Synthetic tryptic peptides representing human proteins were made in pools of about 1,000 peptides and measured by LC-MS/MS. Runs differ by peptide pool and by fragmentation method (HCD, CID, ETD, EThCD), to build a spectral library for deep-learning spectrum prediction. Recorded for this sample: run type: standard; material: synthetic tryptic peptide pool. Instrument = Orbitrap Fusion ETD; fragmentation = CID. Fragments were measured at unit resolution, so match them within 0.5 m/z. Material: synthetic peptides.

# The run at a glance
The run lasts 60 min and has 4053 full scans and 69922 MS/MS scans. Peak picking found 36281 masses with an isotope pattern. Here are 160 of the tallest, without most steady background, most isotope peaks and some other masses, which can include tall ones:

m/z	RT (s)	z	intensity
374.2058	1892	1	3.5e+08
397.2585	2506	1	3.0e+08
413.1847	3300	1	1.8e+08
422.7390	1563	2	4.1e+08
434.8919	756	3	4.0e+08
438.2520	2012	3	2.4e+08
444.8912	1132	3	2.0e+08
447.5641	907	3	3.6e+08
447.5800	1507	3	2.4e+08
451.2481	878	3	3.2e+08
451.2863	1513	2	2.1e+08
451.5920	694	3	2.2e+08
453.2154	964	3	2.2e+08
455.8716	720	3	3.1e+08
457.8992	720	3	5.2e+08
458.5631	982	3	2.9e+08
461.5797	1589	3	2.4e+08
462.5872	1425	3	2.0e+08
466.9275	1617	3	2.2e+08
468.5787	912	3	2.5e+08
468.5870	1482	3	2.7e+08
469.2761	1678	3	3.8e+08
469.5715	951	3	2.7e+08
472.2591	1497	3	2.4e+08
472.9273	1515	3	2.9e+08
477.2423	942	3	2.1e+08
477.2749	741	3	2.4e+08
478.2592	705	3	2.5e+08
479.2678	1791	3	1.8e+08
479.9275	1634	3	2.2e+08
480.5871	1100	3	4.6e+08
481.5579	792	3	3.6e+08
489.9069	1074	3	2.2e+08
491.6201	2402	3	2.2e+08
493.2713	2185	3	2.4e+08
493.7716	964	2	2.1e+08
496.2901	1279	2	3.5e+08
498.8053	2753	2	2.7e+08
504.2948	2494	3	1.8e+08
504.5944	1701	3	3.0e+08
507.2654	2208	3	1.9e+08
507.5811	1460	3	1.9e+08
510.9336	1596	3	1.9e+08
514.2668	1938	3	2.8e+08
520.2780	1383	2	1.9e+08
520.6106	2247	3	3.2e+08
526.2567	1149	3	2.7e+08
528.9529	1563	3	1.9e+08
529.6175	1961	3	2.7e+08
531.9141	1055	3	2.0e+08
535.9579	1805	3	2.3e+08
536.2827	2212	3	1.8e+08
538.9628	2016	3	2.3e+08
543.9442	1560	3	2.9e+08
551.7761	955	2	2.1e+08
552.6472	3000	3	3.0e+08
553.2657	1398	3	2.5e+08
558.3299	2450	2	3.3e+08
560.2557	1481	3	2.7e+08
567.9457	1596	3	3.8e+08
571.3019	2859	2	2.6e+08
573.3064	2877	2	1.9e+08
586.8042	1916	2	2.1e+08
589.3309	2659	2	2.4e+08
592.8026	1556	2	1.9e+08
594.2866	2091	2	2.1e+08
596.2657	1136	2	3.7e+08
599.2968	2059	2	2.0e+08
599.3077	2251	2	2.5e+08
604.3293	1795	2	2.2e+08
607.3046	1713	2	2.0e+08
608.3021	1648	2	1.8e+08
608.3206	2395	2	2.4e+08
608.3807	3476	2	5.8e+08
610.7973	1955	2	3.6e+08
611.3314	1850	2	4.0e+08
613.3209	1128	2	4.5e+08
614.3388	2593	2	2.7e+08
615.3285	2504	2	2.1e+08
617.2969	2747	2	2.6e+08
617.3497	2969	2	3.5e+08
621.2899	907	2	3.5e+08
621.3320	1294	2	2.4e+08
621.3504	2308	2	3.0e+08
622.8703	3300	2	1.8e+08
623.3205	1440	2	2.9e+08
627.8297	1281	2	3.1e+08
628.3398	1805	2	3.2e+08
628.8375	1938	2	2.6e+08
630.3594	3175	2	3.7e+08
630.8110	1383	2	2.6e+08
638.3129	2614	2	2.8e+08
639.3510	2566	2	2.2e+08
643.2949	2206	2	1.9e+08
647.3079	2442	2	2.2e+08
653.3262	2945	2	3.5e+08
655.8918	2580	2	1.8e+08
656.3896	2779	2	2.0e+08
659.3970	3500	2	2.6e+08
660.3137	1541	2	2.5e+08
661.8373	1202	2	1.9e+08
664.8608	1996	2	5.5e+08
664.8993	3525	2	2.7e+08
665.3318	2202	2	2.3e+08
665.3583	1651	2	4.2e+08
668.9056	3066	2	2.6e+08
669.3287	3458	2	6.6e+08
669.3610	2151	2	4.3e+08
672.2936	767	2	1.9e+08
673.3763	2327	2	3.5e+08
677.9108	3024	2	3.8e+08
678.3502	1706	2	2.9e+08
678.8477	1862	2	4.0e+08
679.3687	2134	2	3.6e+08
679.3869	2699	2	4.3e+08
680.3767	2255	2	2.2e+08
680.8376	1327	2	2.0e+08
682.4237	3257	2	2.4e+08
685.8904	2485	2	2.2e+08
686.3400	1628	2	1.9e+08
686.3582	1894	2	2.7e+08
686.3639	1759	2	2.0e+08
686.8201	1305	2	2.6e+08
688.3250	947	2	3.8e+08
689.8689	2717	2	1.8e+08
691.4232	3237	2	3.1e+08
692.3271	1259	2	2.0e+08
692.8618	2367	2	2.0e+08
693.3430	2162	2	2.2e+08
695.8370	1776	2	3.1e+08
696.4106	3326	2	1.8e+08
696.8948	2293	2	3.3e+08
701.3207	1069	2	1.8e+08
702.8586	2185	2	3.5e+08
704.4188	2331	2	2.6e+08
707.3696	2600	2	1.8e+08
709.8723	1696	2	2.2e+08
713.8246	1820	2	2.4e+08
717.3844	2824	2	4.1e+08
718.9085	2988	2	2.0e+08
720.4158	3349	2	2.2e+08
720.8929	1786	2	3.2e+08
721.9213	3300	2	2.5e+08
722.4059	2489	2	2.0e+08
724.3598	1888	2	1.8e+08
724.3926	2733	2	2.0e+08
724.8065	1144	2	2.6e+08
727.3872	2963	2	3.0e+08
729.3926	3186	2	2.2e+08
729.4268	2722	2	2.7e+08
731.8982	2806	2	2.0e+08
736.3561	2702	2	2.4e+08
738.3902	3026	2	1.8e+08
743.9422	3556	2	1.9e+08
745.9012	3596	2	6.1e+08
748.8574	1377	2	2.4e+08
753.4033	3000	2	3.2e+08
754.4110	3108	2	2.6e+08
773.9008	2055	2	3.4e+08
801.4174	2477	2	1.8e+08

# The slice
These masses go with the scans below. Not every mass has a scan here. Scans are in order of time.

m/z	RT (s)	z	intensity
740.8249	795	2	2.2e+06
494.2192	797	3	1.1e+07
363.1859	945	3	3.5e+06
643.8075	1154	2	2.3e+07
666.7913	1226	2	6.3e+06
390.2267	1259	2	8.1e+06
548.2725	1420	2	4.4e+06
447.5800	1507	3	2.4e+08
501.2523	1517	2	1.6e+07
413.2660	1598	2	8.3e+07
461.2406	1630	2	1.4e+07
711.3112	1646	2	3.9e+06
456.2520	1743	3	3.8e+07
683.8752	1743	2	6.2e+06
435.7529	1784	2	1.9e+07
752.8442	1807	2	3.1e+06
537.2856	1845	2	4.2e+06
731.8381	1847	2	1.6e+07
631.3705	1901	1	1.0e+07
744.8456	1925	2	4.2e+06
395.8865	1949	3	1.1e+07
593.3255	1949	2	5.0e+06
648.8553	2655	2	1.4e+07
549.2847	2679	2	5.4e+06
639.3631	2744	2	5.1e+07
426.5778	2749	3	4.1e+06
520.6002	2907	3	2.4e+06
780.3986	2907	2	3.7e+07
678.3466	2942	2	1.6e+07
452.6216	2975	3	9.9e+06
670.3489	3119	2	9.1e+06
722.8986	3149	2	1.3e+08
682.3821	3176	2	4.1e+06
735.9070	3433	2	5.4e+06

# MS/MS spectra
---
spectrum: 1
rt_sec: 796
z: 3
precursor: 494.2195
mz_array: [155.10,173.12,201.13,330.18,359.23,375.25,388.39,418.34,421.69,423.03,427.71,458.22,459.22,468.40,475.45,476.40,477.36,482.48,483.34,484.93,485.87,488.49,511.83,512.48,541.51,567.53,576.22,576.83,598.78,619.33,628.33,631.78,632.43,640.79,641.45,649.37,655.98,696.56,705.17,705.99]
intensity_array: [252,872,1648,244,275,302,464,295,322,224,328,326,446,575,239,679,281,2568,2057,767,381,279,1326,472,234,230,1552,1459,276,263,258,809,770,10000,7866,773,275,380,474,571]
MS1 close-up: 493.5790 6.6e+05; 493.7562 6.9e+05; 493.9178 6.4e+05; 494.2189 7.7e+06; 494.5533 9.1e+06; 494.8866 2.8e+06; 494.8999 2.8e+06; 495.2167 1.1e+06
Peptide matches:
1. AEEESC[+57.0215]REDVTR, secure, 99%
Peak identities: 173.12 (a2), 201.13 (b2), 330.18 (b3), 375.25 (y3), 388.39 (y6^2), 459.22 (b4), 468.40 (y7^2), 511.83 (y8^2), 576.22 (y9^2), 619.33 (y5), 631.78 (y10-H2O^2), 640.79 (y10^2)

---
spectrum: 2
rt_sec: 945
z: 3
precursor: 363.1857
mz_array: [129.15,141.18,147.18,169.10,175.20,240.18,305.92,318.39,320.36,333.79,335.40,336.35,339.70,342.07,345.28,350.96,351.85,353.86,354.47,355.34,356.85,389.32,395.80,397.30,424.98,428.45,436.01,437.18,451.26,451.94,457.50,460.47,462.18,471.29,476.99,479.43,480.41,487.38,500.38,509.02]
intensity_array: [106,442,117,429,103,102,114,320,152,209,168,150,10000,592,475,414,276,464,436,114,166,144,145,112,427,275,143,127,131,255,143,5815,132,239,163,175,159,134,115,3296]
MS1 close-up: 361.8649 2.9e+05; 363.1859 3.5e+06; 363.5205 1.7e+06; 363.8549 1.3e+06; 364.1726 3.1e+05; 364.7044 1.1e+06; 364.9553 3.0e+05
Peptide matches:
1. APAAQFM[+15.9949]AHK, secure, 99%
Peak identities: 141.18 (a2), 169.10 (b2), 339.70 (y9^3), 424.98 (y7^2), 460.47 (y8^2), 471.29 (b9^2), 509.02 (y9^2)

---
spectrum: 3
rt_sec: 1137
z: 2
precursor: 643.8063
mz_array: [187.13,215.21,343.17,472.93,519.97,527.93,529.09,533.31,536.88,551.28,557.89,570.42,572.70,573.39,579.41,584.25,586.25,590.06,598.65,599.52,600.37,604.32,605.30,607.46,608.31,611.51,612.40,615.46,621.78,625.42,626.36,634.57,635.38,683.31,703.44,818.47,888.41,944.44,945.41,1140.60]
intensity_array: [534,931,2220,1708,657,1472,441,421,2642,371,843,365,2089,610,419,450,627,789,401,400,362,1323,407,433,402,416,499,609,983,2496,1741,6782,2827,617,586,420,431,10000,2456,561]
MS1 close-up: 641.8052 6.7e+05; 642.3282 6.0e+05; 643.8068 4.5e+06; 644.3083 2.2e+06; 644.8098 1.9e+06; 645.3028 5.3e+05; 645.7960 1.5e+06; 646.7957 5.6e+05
Peptide matches:
1. DVQPGSVADRDQ, secure, 99%
Peak identities: 187.13 (a2), 215.21 (b2), 343.17 (b3), 472.93 (y9^2), 527.93 (y10-H2O^2), 533.31 (y4), 536.88 (y10^2), 584.25 (b6), 604.32 (y5), 605.30 (y5+i), 634.57 (precursor-H2O^2), 683.31 (b7), 703.44 (y6), 944.44 (y9), 945.41 (y9+i), 1140.60 (b11)

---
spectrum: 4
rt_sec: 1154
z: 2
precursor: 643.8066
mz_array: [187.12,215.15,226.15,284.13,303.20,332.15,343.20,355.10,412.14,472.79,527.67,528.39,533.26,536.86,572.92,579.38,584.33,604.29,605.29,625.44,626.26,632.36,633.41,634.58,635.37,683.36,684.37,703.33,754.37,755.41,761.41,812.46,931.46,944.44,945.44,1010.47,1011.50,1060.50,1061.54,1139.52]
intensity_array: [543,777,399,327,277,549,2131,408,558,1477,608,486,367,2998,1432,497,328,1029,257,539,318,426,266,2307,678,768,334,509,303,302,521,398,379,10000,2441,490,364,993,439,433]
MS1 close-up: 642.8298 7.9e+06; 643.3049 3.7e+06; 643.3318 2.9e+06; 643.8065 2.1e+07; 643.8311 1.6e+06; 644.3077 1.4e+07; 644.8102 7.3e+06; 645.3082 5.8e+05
The same precursor as scan 3 and at about the same time. Recurring here: that scan's b6, b7, y4, y5, y6, y9, y9^2 and y10^2.
Peptide matches:
1. DVQPGSVADRDQ, probable, 90%
Peak identities: 187.12 (a2), 215.15 (b2), 343.20 (b3), 472.79 (y9^2), 533.26 (y4), 536.86 (y10^2), 584.33 (b6), 604.29 (y5), 605.29 (y5+i), 634.58 (precursor-H2O^2), 683.36 (b7), 684.37 (b7+i), 703.33 (y6), 754.37 (b8), 944.44 (y9), 945.44 (y9+i)

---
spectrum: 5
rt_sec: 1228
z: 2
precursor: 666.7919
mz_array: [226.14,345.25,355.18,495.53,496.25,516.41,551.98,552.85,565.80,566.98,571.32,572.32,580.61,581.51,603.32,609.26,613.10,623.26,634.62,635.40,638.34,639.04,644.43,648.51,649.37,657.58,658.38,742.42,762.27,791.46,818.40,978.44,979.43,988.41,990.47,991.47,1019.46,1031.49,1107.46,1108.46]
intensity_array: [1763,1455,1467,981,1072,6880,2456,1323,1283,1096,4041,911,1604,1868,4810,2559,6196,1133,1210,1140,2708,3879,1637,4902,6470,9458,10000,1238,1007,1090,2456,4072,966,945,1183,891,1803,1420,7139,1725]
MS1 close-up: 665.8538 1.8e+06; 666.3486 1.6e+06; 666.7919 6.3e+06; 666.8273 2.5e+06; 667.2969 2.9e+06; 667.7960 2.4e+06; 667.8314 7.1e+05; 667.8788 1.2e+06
Peptide matches:
1. PQEC[+57.0215]C[+57.0215]SPELGR, secure, 99%
Peak identities: 226.14 (b2), 345.25 (y3), 355.18 (b3), 571.32 (y5), 572.32 (y5+i), 609.26 (y10-H2O^2), 657.58 (precursor-H2O^2), 658.38 (y6), 762.27 (b6), 818.40 (y7), 978.44 (y8), 979.43 (y8+i), 988.41 (b8), 1107.46 (y9), 1108.46 (y9+i)

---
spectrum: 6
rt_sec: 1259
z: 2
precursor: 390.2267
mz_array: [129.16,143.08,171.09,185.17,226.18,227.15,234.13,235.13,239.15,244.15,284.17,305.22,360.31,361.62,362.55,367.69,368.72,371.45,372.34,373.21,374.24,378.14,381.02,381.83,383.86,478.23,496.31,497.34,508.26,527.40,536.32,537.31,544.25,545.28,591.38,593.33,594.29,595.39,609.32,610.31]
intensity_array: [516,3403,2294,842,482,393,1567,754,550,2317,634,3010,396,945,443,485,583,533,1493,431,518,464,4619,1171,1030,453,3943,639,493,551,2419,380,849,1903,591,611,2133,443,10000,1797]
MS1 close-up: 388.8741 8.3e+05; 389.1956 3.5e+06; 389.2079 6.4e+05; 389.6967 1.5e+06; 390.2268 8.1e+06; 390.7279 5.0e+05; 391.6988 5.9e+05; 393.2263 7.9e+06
Peptide matches:
1. GLLDHPK, secure, 99%
Peak identities: 129.16 (y1-H2O), 143.08 (a2), 171.09 (b2), 226.18 (y2-H2O), 244.15 (y2), 284.17 (b3), 305.22 (y5^2), 361.62 (y6^2), 381.02 (precursor-H2O^2), 478.23 (y4-H2O), 496.31 (y4), 497.34 (y4+i), 508.26 (a5), 536.32 (b5), 537.31 (b5+i), 591.38 (y5-H2O), 609.32 (y5), 610.31 (y5+i)

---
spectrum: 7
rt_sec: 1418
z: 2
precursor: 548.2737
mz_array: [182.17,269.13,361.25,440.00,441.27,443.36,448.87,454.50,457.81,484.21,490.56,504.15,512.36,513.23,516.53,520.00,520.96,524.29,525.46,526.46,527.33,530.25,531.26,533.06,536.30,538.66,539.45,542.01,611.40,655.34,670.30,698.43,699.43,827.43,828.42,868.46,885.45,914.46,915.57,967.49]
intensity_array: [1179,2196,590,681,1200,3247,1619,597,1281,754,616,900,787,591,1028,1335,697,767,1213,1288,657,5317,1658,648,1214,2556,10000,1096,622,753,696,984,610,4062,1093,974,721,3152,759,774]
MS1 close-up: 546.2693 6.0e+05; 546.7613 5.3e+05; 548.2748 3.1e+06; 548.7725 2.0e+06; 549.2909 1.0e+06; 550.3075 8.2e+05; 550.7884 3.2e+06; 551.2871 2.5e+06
Peptide matches:
1. KPSGALGSESY, secure, 99%
Peak identities: 182.17 (y1), 269.13 (y2), 441.27 (b5), 457.81 (b10^2), 524.29 (y5-H2O), 536.30 (b6-H2O), 539.45 (precursor-H2O^2), 611.40 (b7), 655.34 (y6), 698.43 (b8), 827.43 (b9), 828.42 (b9+i), 914.46 (b10), 915.57 (b10+i), 967.49 (y10)

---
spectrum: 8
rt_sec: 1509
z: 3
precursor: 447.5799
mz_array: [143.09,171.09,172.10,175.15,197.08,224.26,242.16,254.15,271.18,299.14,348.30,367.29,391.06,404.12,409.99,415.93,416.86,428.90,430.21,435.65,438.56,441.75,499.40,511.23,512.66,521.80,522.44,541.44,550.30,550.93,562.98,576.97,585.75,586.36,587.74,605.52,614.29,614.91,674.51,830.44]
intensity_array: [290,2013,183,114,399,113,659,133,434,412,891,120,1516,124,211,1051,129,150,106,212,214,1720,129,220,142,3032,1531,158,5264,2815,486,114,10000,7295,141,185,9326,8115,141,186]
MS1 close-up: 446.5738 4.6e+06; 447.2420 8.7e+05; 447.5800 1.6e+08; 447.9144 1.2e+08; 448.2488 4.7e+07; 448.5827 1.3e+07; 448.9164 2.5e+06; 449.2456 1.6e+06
Peptide matches:
1. LGAGPDGVEEIKR, secure, 99%
Peak identities: 143.09 (a2), 171.09 (b2), 242.16 (b3), 271.18 (a4), 299.14 (b4), 348.30 (y9^3), 391.06 (y11^3), 409.99 (y12^3), 415.93 (y7^2), 441.75 (precursor-H2O^3), 511.23 (b6), 521.80 (y9^2), 550.30 (y10^2), 585.75 (y11^2), 614.29 (y12^2), 830.44 (y7)

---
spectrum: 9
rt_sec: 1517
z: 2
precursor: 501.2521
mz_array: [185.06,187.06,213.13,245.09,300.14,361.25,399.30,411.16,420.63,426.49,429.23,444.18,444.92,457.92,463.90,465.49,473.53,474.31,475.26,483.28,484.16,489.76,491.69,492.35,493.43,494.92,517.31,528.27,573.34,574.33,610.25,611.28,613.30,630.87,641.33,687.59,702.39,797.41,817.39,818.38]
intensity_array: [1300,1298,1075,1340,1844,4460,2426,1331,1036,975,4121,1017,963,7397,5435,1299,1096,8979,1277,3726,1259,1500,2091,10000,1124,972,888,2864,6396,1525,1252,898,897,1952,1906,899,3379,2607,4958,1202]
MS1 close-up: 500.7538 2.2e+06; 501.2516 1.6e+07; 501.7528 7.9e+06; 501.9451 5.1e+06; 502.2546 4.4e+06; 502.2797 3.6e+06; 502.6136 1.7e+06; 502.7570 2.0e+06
Peptide matches:
1. SPDEVLREG, secure, 99%
Peak identities: 185.06 (b2), 187.06 (y2-H2O), 300.14 (b3), 361.25 (y3), 411.16 (b4-H2O), 429.23 (b4), 457.92 (y8^2), 463.90 (b8^2), 474.31 (y4), 475.26 (y4+i), 492.35 (precursor-H2O^2), 528.27 (b5), 573.34 (y5), 574.33 (y5+i), 613.30 (a6), 641.33 (b6), 702.39 (y6), 797.41 (b7), 817.39 (y7), 818.38 (y7+i)

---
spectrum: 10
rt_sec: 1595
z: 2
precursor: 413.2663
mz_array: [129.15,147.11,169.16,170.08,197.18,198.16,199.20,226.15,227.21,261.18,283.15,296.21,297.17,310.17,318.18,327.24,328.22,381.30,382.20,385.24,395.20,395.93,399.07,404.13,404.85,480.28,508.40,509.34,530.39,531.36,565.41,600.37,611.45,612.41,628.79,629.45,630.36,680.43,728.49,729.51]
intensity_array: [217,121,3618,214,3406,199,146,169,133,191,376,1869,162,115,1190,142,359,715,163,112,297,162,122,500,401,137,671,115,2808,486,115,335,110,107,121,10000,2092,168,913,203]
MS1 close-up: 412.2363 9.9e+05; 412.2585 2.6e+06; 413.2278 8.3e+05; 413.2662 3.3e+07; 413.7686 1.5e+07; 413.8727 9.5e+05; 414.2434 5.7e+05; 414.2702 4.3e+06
Peptide matches:
1. PVVLVGNK, secure, 99%
Peak identities: 129.15 (y1-H2O), 169.16 (a2), 197.18 (b2), 296.21 (b3), 318.18 (y3), 381.30 (a4), 508.40 (b5), 509.34 (b5+i), 530.39 (y5), 531.36 (y5+i), 629.45 (y6), 630.36 (y6+i), 728.49 (y7), 729.51 (y7+i)

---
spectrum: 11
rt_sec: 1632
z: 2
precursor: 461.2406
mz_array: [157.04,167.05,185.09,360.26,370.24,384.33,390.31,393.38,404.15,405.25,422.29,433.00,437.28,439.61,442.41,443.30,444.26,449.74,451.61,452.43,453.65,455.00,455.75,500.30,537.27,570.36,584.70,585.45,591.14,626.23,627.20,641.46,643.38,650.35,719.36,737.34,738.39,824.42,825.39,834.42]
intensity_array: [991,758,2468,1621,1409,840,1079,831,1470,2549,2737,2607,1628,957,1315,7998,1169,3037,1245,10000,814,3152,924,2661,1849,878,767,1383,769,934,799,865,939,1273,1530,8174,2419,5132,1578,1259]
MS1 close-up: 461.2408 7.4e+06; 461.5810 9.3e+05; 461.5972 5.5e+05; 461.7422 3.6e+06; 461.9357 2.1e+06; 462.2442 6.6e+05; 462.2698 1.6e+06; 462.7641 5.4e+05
Peptide matches:
1. PSSLDQFK, secure, 99%
Peak identities: 157.04 (a2), 167.05 (b2-H2O), 185.09 (b2), 405.25 (y3-NH3), 422.29 (y3), 452.43 (precursor-H2O^2), 500.30 (b5), 537.27 (y4), 650.35 (y5), 719.36 (y6-H2O), 737.34 (y6), 738.39 (y6+i), 824.42 (y7), 825.39 (y7+i)

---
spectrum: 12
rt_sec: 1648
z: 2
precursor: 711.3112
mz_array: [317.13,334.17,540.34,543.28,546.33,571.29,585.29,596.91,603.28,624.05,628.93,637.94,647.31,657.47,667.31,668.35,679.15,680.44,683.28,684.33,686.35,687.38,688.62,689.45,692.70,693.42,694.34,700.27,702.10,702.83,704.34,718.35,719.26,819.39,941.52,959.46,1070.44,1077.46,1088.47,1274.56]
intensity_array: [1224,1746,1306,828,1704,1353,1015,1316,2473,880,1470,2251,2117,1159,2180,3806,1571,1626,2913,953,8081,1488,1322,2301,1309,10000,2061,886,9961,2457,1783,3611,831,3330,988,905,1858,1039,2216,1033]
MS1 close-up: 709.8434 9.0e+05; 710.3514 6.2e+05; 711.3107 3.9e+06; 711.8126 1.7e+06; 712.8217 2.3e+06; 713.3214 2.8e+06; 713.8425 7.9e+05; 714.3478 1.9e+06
Peptide matches:
1. ESKEETPGTEWE, secure, 99%
Peak identities: 317.13 (a3 or y2-NH3), 334.17 (y2), 546.33 (y4-H2O), 585.29 (b5-H2O), 603.28 (b5), 637.94 (b11^2 or y11-H2O^2), 686.35 (b6-H2O), 687.38 (b6-H2O+i), 702.10 (precursor-H2O^2), 704.34 (b6), 718.35 (y6), 719.26 (y6+i), 819.39 (y7), 941.52 (b9-H2O), 959.46 (b9), 1070.44 (b10-H2O), 1077.46 (y9), 1088.47 (b10), 1274.56 (b11)

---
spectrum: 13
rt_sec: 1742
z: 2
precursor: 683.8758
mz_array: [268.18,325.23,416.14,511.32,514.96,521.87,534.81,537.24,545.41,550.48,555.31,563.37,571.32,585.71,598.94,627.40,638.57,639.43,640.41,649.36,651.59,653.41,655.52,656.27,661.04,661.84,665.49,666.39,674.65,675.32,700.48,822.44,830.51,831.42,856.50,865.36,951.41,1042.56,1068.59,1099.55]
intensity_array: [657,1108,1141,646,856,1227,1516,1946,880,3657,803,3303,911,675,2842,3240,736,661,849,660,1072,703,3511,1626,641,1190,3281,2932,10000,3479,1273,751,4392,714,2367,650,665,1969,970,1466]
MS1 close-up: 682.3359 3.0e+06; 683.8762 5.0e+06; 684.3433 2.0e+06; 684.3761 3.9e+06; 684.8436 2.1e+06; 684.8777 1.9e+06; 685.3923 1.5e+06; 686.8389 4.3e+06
Compared with scan 8, the neutral mass is about 26.02 Da heavier. Shared peaks include scan 8's y7, y9^2, y10^2 and y11^2. Moved by the same mass: scan 8's b3 to 268.18, b4 to 325.23, b6 to 537.24.
Peptide matches:
1. [+26.0157]-LGAGPDGVEEIKR, uncertain, 50%
Peak identities: 268.18 (b3), 325.23 (b4), 416.14 (y3 or y7^2), 521.87 (y9^2), 537.24 (b6), 545.41 (y4), 550.48 (y10^2), 585.71 (y11^2), 674.65 (precursor-H2O^2), 822.44 (b9), 830.51 (y7), 831.42 (y7+i), 951.41 (b10), 1042.56 (y9), 1099.55 (y10)

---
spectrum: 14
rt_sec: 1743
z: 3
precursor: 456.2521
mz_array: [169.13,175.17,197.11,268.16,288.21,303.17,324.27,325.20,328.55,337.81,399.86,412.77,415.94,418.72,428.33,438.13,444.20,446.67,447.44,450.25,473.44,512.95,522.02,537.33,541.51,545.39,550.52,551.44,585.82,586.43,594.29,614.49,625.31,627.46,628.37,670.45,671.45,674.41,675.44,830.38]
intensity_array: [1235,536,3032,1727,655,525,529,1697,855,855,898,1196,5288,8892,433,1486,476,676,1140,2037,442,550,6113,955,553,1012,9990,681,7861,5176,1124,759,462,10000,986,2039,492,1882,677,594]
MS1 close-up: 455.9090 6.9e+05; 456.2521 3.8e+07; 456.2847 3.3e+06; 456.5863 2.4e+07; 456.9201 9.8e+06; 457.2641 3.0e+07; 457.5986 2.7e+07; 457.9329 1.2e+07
Compared with scan 8, the neutral mass is about 26.02 Da heavier. The peaks in common include that scan's y7, y7^2, y9^2, y10^2, y11^2 and y12^2. Shifted by that mass: scan 8's b2 to 197.11, b3 to 268.16, b4 to 325.20, b6 to 537.33.
Peptide matches:
1. [+26.0157]-LGAGPDGVEEIKR, favoured, 80%
Peak identities: 169.13 (a2), 175.17 (y1), 197.11 (b2), 268.16 (b3), 303.17 (y2), 325.20 (b4), 337.81 (y5^2), 415.94 (y7^2), 450.25 (precursor-H2O^3), 473.44 (y8^2), 512.95 (y9-H2O^2), 522.02 (y9^2), 537.33 (b6), 545.39 (y4), 550.52 (y10^2), 585.82 (y11^2), 594.29 (b7), 614.49 (y12^2), 674.41 (y5), 830.38 (y7)

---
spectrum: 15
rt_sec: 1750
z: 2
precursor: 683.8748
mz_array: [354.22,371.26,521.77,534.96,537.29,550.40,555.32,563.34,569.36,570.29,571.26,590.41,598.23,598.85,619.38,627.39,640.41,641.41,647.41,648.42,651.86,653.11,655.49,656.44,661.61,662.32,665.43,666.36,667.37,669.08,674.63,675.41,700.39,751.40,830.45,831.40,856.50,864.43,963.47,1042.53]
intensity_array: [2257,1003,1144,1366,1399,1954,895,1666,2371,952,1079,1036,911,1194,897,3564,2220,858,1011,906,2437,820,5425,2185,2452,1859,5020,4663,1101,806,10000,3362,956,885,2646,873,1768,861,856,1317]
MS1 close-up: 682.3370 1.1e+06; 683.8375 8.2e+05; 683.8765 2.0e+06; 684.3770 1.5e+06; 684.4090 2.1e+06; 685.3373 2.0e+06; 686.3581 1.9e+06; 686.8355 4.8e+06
Peptide matches: unidentified

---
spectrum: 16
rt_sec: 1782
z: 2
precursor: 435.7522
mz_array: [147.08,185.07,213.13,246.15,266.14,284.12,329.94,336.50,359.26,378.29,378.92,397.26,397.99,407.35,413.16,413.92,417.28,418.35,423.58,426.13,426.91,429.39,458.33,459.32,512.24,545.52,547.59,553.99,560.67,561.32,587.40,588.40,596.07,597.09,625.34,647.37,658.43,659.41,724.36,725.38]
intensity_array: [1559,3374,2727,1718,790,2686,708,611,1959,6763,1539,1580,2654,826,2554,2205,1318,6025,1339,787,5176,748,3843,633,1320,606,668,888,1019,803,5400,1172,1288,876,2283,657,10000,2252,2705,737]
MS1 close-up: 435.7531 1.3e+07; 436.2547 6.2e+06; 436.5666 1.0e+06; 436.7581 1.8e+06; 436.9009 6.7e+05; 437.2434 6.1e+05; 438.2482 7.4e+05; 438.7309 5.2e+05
Peptide matches:
1. DPAEVLVK, secure, 99%
Peak identities: 147.08 (y1), 185.07 (a2), 213.13 (b2), 246.15 (y2), 266.14 (b3-H2O), 284.12 (b3), 329.94 (y6^2), 359.26 (y3), 378.29 (y7^2), 413.16 (b4), 426.91 (precursor-H2O^2), 458.33 (y4), 459.32 (y4+i), 512.24 (b5), 587.40 (y5), 588.40 (y5+i), 625.34 (b6), 658.43 (y6), 659.41 (y6+i), 724.36 (b7), 725.38 (b7+i)

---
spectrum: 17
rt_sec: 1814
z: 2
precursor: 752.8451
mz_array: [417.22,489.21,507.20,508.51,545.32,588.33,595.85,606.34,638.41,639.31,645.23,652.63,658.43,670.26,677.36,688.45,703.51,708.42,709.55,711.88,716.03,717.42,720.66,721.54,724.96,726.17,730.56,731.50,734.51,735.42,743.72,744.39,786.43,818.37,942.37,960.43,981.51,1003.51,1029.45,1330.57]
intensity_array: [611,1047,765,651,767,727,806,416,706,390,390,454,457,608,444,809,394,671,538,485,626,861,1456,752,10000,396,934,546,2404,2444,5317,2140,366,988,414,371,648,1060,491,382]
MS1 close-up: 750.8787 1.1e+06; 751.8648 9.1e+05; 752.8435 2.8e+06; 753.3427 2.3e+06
Peptide matches:
1. [+42.0106]-SADDAGC[+57.0215]QLQELR, probable, 85%
Peak identities: 417.22 (y3), 545.32 (y4), 658.43 (y5), 688.45 (y12^2), 743.72 (precursor-H2O^2), 786.43 (y6), 942.37 (b9-H2O), 960.43 (b9), 1003.51 (y8), 1330.57 (b12)

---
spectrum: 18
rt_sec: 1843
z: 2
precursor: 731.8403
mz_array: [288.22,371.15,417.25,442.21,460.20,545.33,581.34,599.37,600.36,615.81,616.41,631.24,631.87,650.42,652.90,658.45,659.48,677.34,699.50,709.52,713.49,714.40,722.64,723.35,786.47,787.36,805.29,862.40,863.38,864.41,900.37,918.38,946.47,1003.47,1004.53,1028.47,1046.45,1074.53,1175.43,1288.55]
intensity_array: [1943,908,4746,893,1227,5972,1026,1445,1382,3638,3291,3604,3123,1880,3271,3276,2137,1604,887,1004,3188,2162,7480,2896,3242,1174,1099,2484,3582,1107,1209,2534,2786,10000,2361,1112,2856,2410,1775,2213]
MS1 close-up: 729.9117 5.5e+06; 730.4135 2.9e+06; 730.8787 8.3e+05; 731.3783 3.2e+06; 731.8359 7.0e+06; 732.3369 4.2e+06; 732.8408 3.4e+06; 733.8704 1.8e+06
Against scan 17, the neutral mass is about 42.01 Da lighter. Recurring here: that scan's y3, y4, y5, y6 and y8. Shifted by that mass: that scan's b9 to 918.38, b12 to 1288.55.
Peptide matches:
1. SADDAGC[+57.0215]QLQELR, secure, 99%
Peak identities: 288.22 (y2), 371.15 (b4-H2O), 417.25 (y3), 442.21 (b5-H2O), 460.20 (b5), 545.33 (y4), 652.90 (y11^2), 658.45 (y5), 677.34 (b7), 722.64 (precursor-H2O^2), 786.47 (y6), 787.36 (y6+i), 805.29 (b8), 900.37 (b9-H2O), 918.38 (b9), 946.47 (y7), 1003.47 (y8), 1004.53 (y8+i), 1028.47 (b10-H2O), 1046.45 (b10), 1074.53 (y9), 1175.43 (b11), 1288.55 (b12)

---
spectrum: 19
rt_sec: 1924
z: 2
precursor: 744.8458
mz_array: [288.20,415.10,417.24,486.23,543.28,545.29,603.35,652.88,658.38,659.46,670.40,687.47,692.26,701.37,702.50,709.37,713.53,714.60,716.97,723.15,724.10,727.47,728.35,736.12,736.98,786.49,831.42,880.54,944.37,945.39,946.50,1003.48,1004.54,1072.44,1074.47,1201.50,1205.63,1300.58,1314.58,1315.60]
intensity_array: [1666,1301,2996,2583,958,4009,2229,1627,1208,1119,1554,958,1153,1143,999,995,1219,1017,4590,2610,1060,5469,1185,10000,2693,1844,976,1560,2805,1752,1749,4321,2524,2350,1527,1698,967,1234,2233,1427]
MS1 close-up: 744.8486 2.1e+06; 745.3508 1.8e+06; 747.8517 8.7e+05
Against scan 18, this peptide measures about 26.01 Da heavier. Shared peaks include that scan's y3, y4, y5, y6, y7, y8, y9 and y11^2. Moved by the same mass: scan 18's b5 to 486.23, b8 to 831.42, b9 to 944.37, b10 to 1072.44, b11 to 1201.50.
Peptide matches:
1. [+26.0157]-SADDAGC[+57.0215]QLQELR, probable, 85%
Peak identities: 288.20 (y2), 415.10 (b4), 417.24 (y3), 486.23 (b5), 543.28 (b6), 545.29 (y4), 652.88 (y11^2), 658.38 (y5), 736.12 (precursor-H2O^2), 786.49 (y6), 831.42 (b8), 944.37 (b9), 945.39 (b9+i), 946.50 (y7), 1003.48 (y8), 1004.54 (y8+i), 1072.44 (b10), 1074.47 (y9), 1201.50 (b11), 1314.58 (b12), 1315.60 (b12+i)

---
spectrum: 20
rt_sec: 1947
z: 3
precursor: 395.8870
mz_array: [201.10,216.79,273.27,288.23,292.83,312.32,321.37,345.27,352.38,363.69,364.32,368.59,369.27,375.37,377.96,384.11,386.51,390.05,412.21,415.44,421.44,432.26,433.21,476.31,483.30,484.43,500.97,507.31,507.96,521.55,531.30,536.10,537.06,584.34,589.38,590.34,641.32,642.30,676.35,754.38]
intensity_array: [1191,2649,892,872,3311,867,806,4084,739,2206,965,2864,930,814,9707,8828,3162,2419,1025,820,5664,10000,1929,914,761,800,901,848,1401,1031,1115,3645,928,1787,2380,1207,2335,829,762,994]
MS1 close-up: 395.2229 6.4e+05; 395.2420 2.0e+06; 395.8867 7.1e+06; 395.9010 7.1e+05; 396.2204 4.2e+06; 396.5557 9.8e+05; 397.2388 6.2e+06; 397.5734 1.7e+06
Peptide matches:
1. PHTFTGLSGLR, secure, 99%
Peak identities: 216.79 (y4^2), 273.27 (y5^2), 288.23 (y2), 292.83 (b5^2), 312.32 (b6-H2O^2), 321.37 (b6^2), 345.27 (y3), 352.38 (y7^2), 377.96 (b7^2), 390.05 (precursor-H2O^3), 412.21 (b8-H2O^2), 421.44 (b8^2), 432.26 (y4), 433.21 (y4+i), 476.31 (y9^2), 483.30 (b4), 584.34 (b5), 641.32 (b6), 642.30 (b6+i), 754.38 (b7)

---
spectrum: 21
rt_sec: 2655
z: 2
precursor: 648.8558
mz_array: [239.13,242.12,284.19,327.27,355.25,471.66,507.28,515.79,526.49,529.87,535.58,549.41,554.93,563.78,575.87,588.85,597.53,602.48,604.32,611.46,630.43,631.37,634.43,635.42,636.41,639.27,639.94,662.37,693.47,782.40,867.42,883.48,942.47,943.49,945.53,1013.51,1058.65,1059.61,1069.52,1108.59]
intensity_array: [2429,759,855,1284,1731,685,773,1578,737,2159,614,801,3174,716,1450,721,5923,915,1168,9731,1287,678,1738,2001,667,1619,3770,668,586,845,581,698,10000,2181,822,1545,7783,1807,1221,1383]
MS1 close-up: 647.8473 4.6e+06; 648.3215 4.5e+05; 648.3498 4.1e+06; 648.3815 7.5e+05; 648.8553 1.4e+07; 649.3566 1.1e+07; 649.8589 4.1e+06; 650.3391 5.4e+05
Peptide matches:
1. LGLAPQIHDLYG, secure, 99%
Peak identities: 239.13 (y2), 284.19 (b3), 327.27 (a4), 355.25 (b4), 471.66 (y8^2), 507.28 (y9^2), 529.87 (b10^2), 554.93 (y10-H2O^2), 563.78 (y10^2), 604.32 (y5), 611.46 (b11^2), 639.94 (precursor-H2O^2), 693.47 (b7), 942.47 (y8), 943.49 (y8+i), 945.53 (b9), 1013.51 (y9), 1058.65 (b10), 1059.61 (b10+i), 1108.59 (y10-H2O)

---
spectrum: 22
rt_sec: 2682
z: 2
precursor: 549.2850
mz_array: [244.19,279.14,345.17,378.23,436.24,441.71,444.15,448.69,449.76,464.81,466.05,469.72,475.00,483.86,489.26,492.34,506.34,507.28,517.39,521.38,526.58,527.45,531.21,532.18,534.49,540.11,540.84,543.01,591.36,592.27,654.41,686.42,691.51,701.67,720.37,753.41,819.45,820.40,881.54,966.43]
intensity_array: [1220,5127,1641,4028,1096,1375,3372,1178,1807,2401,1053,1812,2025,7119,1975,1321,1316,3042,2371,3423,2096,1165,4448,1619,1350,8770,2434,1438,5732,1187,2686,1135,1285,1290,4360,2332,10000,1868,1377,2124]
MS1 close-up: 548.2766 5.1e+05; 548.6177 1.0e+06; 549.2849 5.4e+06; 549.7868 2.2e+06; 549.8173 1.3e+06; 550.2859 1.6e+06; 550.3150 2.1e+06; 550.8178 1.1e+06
Peptide matches:
1. TDKVFEVM[+15.9949]L, secure, 99%
Peak identities: 279.14 (y2), 345.17 (b3), 378.23 (y3), 444.15 (b4), 483.86 (b8^2), 489.26 (y4-H2O), 507.28 (y4), 540.11 (precursor-H2O^2), 591.36 (b5), 592.27 (b5+i), 654.41 (y5), 720.37 (b6), 753.41 (y6), 819.45 (b7), 820.40 (b7+i), 881.54 (y7), 966.43 (b8)

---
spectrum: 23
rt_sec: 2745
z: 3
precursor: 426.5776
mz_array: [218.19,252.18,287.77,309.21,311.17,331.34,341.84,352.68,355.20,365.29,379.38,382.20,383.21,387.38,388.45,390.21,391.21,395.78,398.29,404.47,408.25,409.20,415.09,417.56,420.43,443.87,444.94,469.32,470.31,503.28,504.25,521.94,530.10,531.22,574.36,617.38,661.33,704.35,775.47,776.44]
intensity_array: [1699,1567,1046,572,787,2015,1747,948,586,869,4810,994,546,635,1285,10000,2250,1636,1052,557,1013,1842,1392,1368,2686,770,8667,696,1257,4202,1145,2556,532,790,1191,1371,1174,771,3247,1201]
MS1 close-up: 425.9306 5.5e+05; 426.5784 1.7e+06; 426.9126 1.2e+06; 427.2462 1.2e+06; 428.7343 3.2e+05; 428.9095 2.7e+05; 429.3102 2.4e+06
Peptide matches:
1. KLDLFSALGDAK, secure, 99%
Peak identities: 218.19 (y2), 252.18 (y5^2), 287.77 (y6^2), 309.21 (b5^2), 331.34 (y7^2), 352.68 (b6^2), 379.38 (b7-H2O^2), 388.45 (b7^2), 390.21 (y4), 391.21 (y4+i), 395.78 (y8-H2O^2), 444.94 (b8^2), 470.31 (b4), 503.28 (y5), 504.25 (y5+i), 521.94 (b10-H2O^2), 574.36 (y6), 617.38 (b5), 661.33 (y7), 704.35 (b6), 775.47 (b7), 776.44 (b7+i)

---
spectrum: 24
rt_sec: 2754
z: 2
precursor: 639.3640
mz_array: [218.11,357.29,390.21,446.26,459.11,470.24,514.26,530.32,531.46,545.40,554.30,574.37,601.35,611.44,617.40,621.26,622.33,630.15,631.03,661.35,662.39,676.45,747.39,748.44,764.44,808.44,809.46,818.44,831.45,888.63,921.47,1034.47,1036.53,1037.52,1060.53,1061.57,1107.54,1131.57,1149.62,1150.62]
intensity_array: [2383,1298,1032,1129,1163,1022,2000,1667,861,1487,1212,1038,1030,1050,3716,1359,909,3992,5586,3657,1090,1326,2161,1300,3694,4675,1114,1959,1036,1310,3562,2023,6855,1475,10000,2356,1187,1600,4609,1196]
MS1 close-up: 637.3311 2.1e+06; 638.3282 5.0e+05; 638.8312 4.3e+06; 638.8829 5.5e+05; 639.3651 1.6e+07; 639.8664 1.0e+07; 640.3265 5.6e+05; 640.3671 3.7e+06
Same neutral mass as scan 23, in a different charge state and at about the same time. The peaks in common include scan 23's b4, b5, y2, y4, y6 and y7.
Peptide matches:
1. KLDLFSALGDAK, secure, 99%
Peak identities: 218.11 (y2), 357.29 (b3), 390.21 (y4), 470.24 (b4), 574.37 (y6), 617.40 (b5), 630.15 (precursor-H2O^2), 661.35 (y7), 662.39 (y7+i), 676.45 (a6), 747.39 (a7), 808.44 (y8), 809.46 (y8+i), 888.63 (b8), 921.47 (y9), 1036.53 (y10), 1037.52 (y10+i), 1060.53 (b10), 1061.57 (b10+i), 1131.57 (b11), 1149.62 (y11), 1150.62 (y11+i)

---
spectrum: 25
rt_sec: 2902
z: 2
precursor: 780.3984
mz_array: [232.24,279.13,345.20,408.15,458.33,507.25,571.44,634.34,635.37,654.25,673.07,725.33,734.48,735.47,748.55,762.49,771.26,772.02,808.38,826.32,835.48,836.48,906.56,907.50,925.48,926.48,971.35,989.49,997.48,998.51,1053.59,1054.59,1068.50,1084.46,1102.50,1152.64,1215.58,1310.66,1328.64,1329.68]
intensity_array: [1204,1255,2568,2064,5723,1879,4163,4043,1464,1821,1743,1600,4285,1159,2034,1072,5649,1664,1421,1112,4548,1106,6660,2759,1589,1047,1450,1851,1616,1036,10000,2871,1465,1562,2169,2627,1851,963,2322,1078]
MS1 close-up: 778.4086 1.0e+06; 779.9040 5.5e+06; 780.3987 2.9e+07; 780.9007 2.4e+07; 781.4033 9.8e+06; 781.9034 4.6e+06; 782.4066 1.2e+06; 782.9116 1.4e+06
Peptide matches:
1. YDEVM[+15.9949]ATYILLGR, secure, 99%
Peak identities: 232.24 (y2), 279.13 (b2), 345.20 (y3), 408.15 (b3), 458.33 (y4), 507.25 (b4), 571.44 (y5), 654.25 (b5), 725.33 (b6), 734.48 (y6), 735.47 (y6+i), 771.26 (precursor-H2O^2), 808.38 (b7-H2O), 826.32 (b7), 835.48 (y7), 836.48 (y7+i), 906.56 (y8), 907.50 (y8+i), 971.35 (b8-H2O), 989.49 (b8), 1053.59 (y9), 1054.59 (y9+i), 1084.46 (b9-H2O), 1102.50 (b9), 1152.64 (y10), 1215.58 (b10), 1310.66 (b11-H2O), 1328.64 (b11), 1329.68 (b11+i)

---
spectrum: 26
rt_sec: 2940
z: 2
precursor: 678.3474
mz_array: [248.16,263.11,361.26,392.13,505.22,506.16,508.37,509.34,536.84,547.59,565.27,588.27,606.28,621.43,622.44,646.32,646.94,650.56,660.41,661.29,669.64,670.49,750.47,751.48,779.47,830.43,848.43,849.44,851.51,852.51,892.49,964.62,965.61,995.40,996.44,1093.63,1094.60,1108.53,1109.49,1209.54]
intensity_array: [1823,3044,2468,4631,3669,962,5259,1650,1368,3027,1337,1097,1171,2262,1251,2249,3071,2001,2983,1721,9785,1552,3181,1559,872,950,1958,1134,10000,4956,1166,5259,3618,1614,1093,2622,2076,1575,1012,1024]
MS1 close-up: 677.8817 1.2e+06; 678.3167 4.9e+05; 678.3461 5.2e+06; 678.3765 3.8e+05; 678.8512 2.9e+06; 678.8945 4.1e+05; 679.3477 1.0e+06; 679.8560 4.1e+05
Peptide matches:
1. M[+15.9949]DELTELFITK, secure, 99%
Peak identities: 248.16 (y2), 263.11 (b2), 361.26 (y3), 392.13 (b3), 505.22 (b4), 506.16 (b4+i), 508.37 (y4), 509.34 (y4+i), 547.59 (y9^2), 588.27 (b5-H2O), 606.28 (b5), 621.43 (y5), 669.64 (precursor-H2O^2), 750.47 (y6), 751.48 (y6+i), 830.43 (b7-H2O), 848.43 (b7), 849.44 (b7+i), 851.51 (y7), 852.51 (y7+i), 964.62 (y8), 965.61 (y8+i), 995.40 (b8), 996.44 (b8+i), 1093.63 (y9), 1094.60 (y9+i), 1108.53 (b9), 1109.49 (b9+i), 1209.54 (b10)

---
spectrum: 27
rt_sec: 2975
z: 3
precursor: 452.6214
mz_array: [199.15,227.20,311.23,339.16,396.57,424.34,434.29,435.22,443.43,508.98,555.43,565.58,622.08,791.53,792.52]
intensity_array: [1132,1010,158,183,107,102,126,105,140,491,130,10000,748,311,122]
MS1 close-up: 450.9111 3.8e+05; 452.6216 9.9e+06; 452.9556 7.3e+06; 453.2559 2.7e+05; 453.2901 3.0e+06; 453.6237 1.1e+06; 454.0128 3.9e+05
Peptide matches:
1. LIGIINKTEARK, uncertain, 60%
Peak identities: 199.15 (a2), 227.20 (b2), 565.58 (y10^2), 622.08 (y11^2)

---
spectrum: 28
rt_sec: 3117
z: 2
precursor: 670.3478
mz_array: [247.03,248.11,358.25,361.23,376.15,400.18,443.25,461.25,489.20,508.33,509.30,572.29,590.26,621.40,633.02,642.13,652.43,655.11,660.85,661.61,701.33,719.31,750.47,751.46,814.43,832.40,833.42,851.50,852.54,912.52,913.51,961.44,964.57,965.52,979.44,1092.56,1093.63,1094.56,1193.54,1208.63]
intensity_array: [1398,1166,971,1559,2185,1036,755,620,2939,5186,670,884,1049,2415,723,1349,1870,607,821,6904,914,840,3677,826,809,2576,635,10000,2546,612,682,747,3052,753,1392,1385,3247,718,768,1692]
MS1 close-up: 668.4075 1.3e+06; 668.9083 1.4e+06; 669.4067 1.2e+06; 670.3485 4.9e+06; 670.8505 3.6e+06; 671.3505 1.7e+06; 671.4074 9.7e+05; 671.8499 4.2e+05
Relative to scan 26, this peptide measures about 16.00 Da lighter. The peaks in common include that scan's y3, y4, y5, y6, y7, y8 and y9. Moved by the same mass: scan 26's b2 to 247.03, b3 to 376.15, b4 to 489.20, b5 to 590.26, b7 to 832.40.
Peptide matches:
1. MDELTELFITK, secure, 99%
Peak identities: 247.03 (b2), 358.25 (b3-H2O), 361.23 (y3), 376.15 (b3), 461.25 (a4), 489.20 (b4), 508.33 (y4), 509.30 (y4+i), 572.29 (b5-H2O), 590.26 (b5), 621.40 (y5), 661.61 (precursor-H2O^2), 701.33 (b6-H2O), 719.31 (b6), 750.47 (y6), 751.46 (y6+i), 814.43 (b7-H2O), 832.40 (b7), 851.50 (y7), 852.54 (y7+i), 961.44 (b8-H2O), 964.57 (y8), 965.52 (y8+i), 979.44 (b8), 1092.56 (b9), 1093.63 (y9), 1094.56 (y9+i), 1193.54 (b10), 1208.63 (y10)

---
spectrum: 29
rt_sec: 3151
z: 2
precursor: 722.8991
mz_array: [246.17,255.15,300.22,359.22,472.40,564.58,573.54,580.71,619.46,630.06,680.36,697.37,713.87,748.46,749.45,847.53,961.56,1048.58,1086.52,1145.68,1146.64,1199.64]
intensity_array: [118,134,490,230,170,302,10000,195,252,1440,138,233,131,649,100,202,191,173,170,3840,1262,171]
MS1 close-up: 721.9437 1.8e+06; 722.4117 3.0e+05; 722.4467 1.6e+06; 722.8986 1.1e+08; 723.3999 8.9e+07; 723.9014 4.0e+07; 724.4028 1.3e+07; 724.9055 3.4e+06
Peptide matches:
1. DALPSNVEFLLAR, secure, 99%
Peak identities: 246.17 (y2), 300.22 (b3), 359.22 (y3), 472.40 (y4), 564.58 (y10-H2O^2), 573.54 (y10^2), 619.46 (y5), 630.06 (y11^2), 680.36 (b7-NH3), 697.37 (b7), 748.46 (y6), 749.45 (y6+i), 847.53 (y7), 1086.52 (b10), 1145.68 (y10), 1146.64 (y10+i), 1199.64 (b11)

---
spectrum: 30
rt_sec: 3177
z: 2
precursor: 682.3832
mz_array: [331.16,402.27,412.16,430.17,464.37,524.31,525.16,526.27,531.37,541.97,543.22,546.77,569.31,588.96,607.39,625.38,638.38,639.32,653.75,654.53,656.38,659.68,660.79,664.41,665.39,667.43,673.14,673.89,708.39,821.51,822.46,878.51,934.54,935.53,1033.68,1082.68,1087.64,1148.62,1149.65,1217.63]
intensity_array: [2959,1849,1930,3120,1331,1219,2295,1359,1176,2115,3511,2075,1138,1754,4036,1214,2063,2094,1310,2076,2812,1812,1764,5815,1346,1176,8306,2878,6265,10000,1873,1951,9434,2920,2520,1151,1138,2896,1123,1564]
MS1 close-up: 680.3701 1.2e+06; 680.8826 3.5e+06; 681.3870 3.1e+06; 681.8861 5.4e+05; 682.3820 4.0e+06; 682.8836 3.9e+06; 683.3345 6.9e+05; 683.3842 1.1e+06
Peptide matches:
1. TNDVLLTFEALK, secure, 99%
Peak identities: 331.16 (b3 or y3), 402.27 (a4 or y7-H2O^2), 412.16 (b4-H2O), 430.17 (b4), 543.22 (b5), 607.39 (y5), 638.38 (b6-H2O), 639.32 (b6-NH3), 656.38 (b6), 673.14 (precursor-H2O^2), 708.39 (y6), 821.51 (y7), 822.46 (y7+i), 934.54 (y8), 935.53 (y8+i), 1033.68 (y9), 1087.64 (b10-NH3), 1148.62 (y10), 1149.65 (y10+i), 1217.63 (b11)

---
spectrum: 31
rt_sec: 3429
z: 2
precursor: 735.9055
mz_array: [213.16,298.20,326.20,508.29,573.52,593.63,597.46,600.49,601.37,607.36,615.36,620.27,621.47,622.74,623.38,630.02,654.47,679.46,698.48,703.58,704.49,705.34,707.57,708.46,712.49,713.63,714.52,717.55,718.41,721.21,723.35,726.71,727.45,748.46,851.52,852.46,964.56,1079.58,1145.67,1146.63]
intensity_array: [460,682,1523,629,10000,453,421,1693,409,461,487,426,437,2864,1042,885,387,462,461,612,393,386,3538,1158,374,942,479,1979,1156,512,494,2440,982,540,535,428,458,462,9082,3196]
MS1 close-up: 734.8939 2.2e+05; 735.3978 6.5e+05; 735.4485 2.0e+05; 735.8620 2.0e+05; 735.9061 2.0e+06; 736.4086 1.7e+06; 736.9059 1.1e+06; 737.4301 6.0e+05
Peptide matches:
1. [+26.0157]-DALPSNVEFLLAR, outside chance, 35%
Peak identities: 213.16 (b2), 298.20 (a3), 326.20 (b3), 573.52 (y10^2), 607.36 (b6-NH3), 630.02 (y11^2), 723.35 (b7), 726.71 (precursor-H2O^2), 748.46 (y6), 1145.67 (y10), 1146.63 (y10+i)

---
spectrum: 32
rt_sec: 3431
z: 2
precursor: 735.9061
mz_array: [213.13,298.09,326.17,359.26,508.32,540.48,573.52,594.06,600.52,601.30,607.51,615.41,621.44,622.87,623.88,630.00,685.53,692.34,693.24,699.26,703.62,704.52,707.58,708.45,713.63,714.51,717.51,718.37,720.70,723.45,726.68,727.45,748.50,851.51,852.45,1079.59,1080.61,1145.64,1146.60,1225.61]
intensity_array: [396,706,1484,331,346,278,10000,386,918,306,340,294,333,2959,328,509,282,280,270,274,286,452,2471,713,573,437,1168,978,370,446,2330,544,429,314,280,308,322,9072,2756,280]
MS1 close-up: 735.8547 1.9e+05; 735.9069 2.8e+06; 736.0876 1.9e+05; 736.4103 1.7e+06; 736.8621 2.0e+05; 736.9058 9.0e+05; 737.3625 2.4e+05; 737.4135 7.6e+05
Against scan 29, this peptide measures about 26.01 Da heavier. Shared peaks include that scan's y3, y6, y10, y10^2 and y11^2. Moved by the same mass: that scan's b3 to 326.17, b7 to 723.45, b11 to 1225.61.
Peptide matches:
1. [+26.0157]-DALPSNVEFLLAR, probable, 85%
Peak identities: 213.13 (b2), 298.09 (a3), 326.17 (b3), 359.26 (y3), 573.52 (y10^2), 630.00 (y11^2), 723.45 (b7), 726.68 (precursor-H2O^2), 748.50 (y6), 852.45 (b8), 1145.64 (y10), 1146.60 (y10+i), 1225.61 (b11)

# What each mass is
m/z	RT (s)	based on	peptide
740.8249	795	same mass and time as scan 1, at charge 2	AEEESC[+57.0215]REDVTR
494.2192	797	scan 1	AEEESC[+57.0215]REDVTR
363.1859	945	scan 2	APAAQFM[+15.9949]AHK
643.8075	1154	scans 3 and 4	DVQPGSVADRDQ
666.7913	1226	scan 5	PQEC[+57.0215]C[+57.0215]SPELGR
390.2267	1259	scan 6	GLLDHPK
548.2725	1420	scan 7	KPSGALGSESY
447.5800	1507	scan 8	LGAGPDGVEEIKR
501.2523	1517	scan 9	SPDEVLREG
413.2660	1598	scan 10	PVVLVGNK
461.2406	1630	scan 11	PSSLDQFK
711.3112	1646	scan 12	ESKEETPGTEWE
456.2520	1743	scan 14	[+26.0157]-LGAGPDGVEEIKR (uncertain)
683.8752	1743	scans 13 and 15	[+26.0157]-LGAGPDGVEEIKR (uncertain)
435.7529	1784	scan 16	DPAEVLVK
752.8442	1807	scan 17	[+42.0106]-SADDAGC[+57.0215]QLQELR
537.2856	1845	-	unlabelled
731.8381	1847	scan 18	SADDAGC[+57.0215]QLQELR
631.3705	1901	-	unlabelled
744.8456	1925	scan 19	[+26.0157]-SADDAGC[+57.0215]QLQELR
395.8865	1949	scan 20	PHTFTGLSGLR
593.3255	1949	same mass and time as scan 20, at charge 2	PHTFTGLSGLR
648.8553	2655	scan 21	LGLAPQIHDLYG
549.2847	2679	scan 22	TDKVFEVM[+15.9949]L
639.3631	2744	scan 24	KLDLFSALGDAK
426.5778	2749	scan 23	KLDLFSALGDAK
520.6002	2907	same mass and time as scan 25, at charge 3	YDEVM[+15.9949]ATYILLGR
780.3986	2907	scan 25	YDEVM[+15.9949]ATYILLGR
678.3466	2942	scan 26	M[+15.9949]DELTELFITK
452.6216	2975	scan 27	LIGIINKTEARK (uncertain)
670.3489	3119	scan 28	MDELTELFITK
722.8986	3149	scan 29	DALPSNVEFLLAR
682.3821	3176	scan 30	TNDVLLTFEALK
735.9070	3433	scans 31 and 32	[+26.0157]-DALPSNVEFLLAR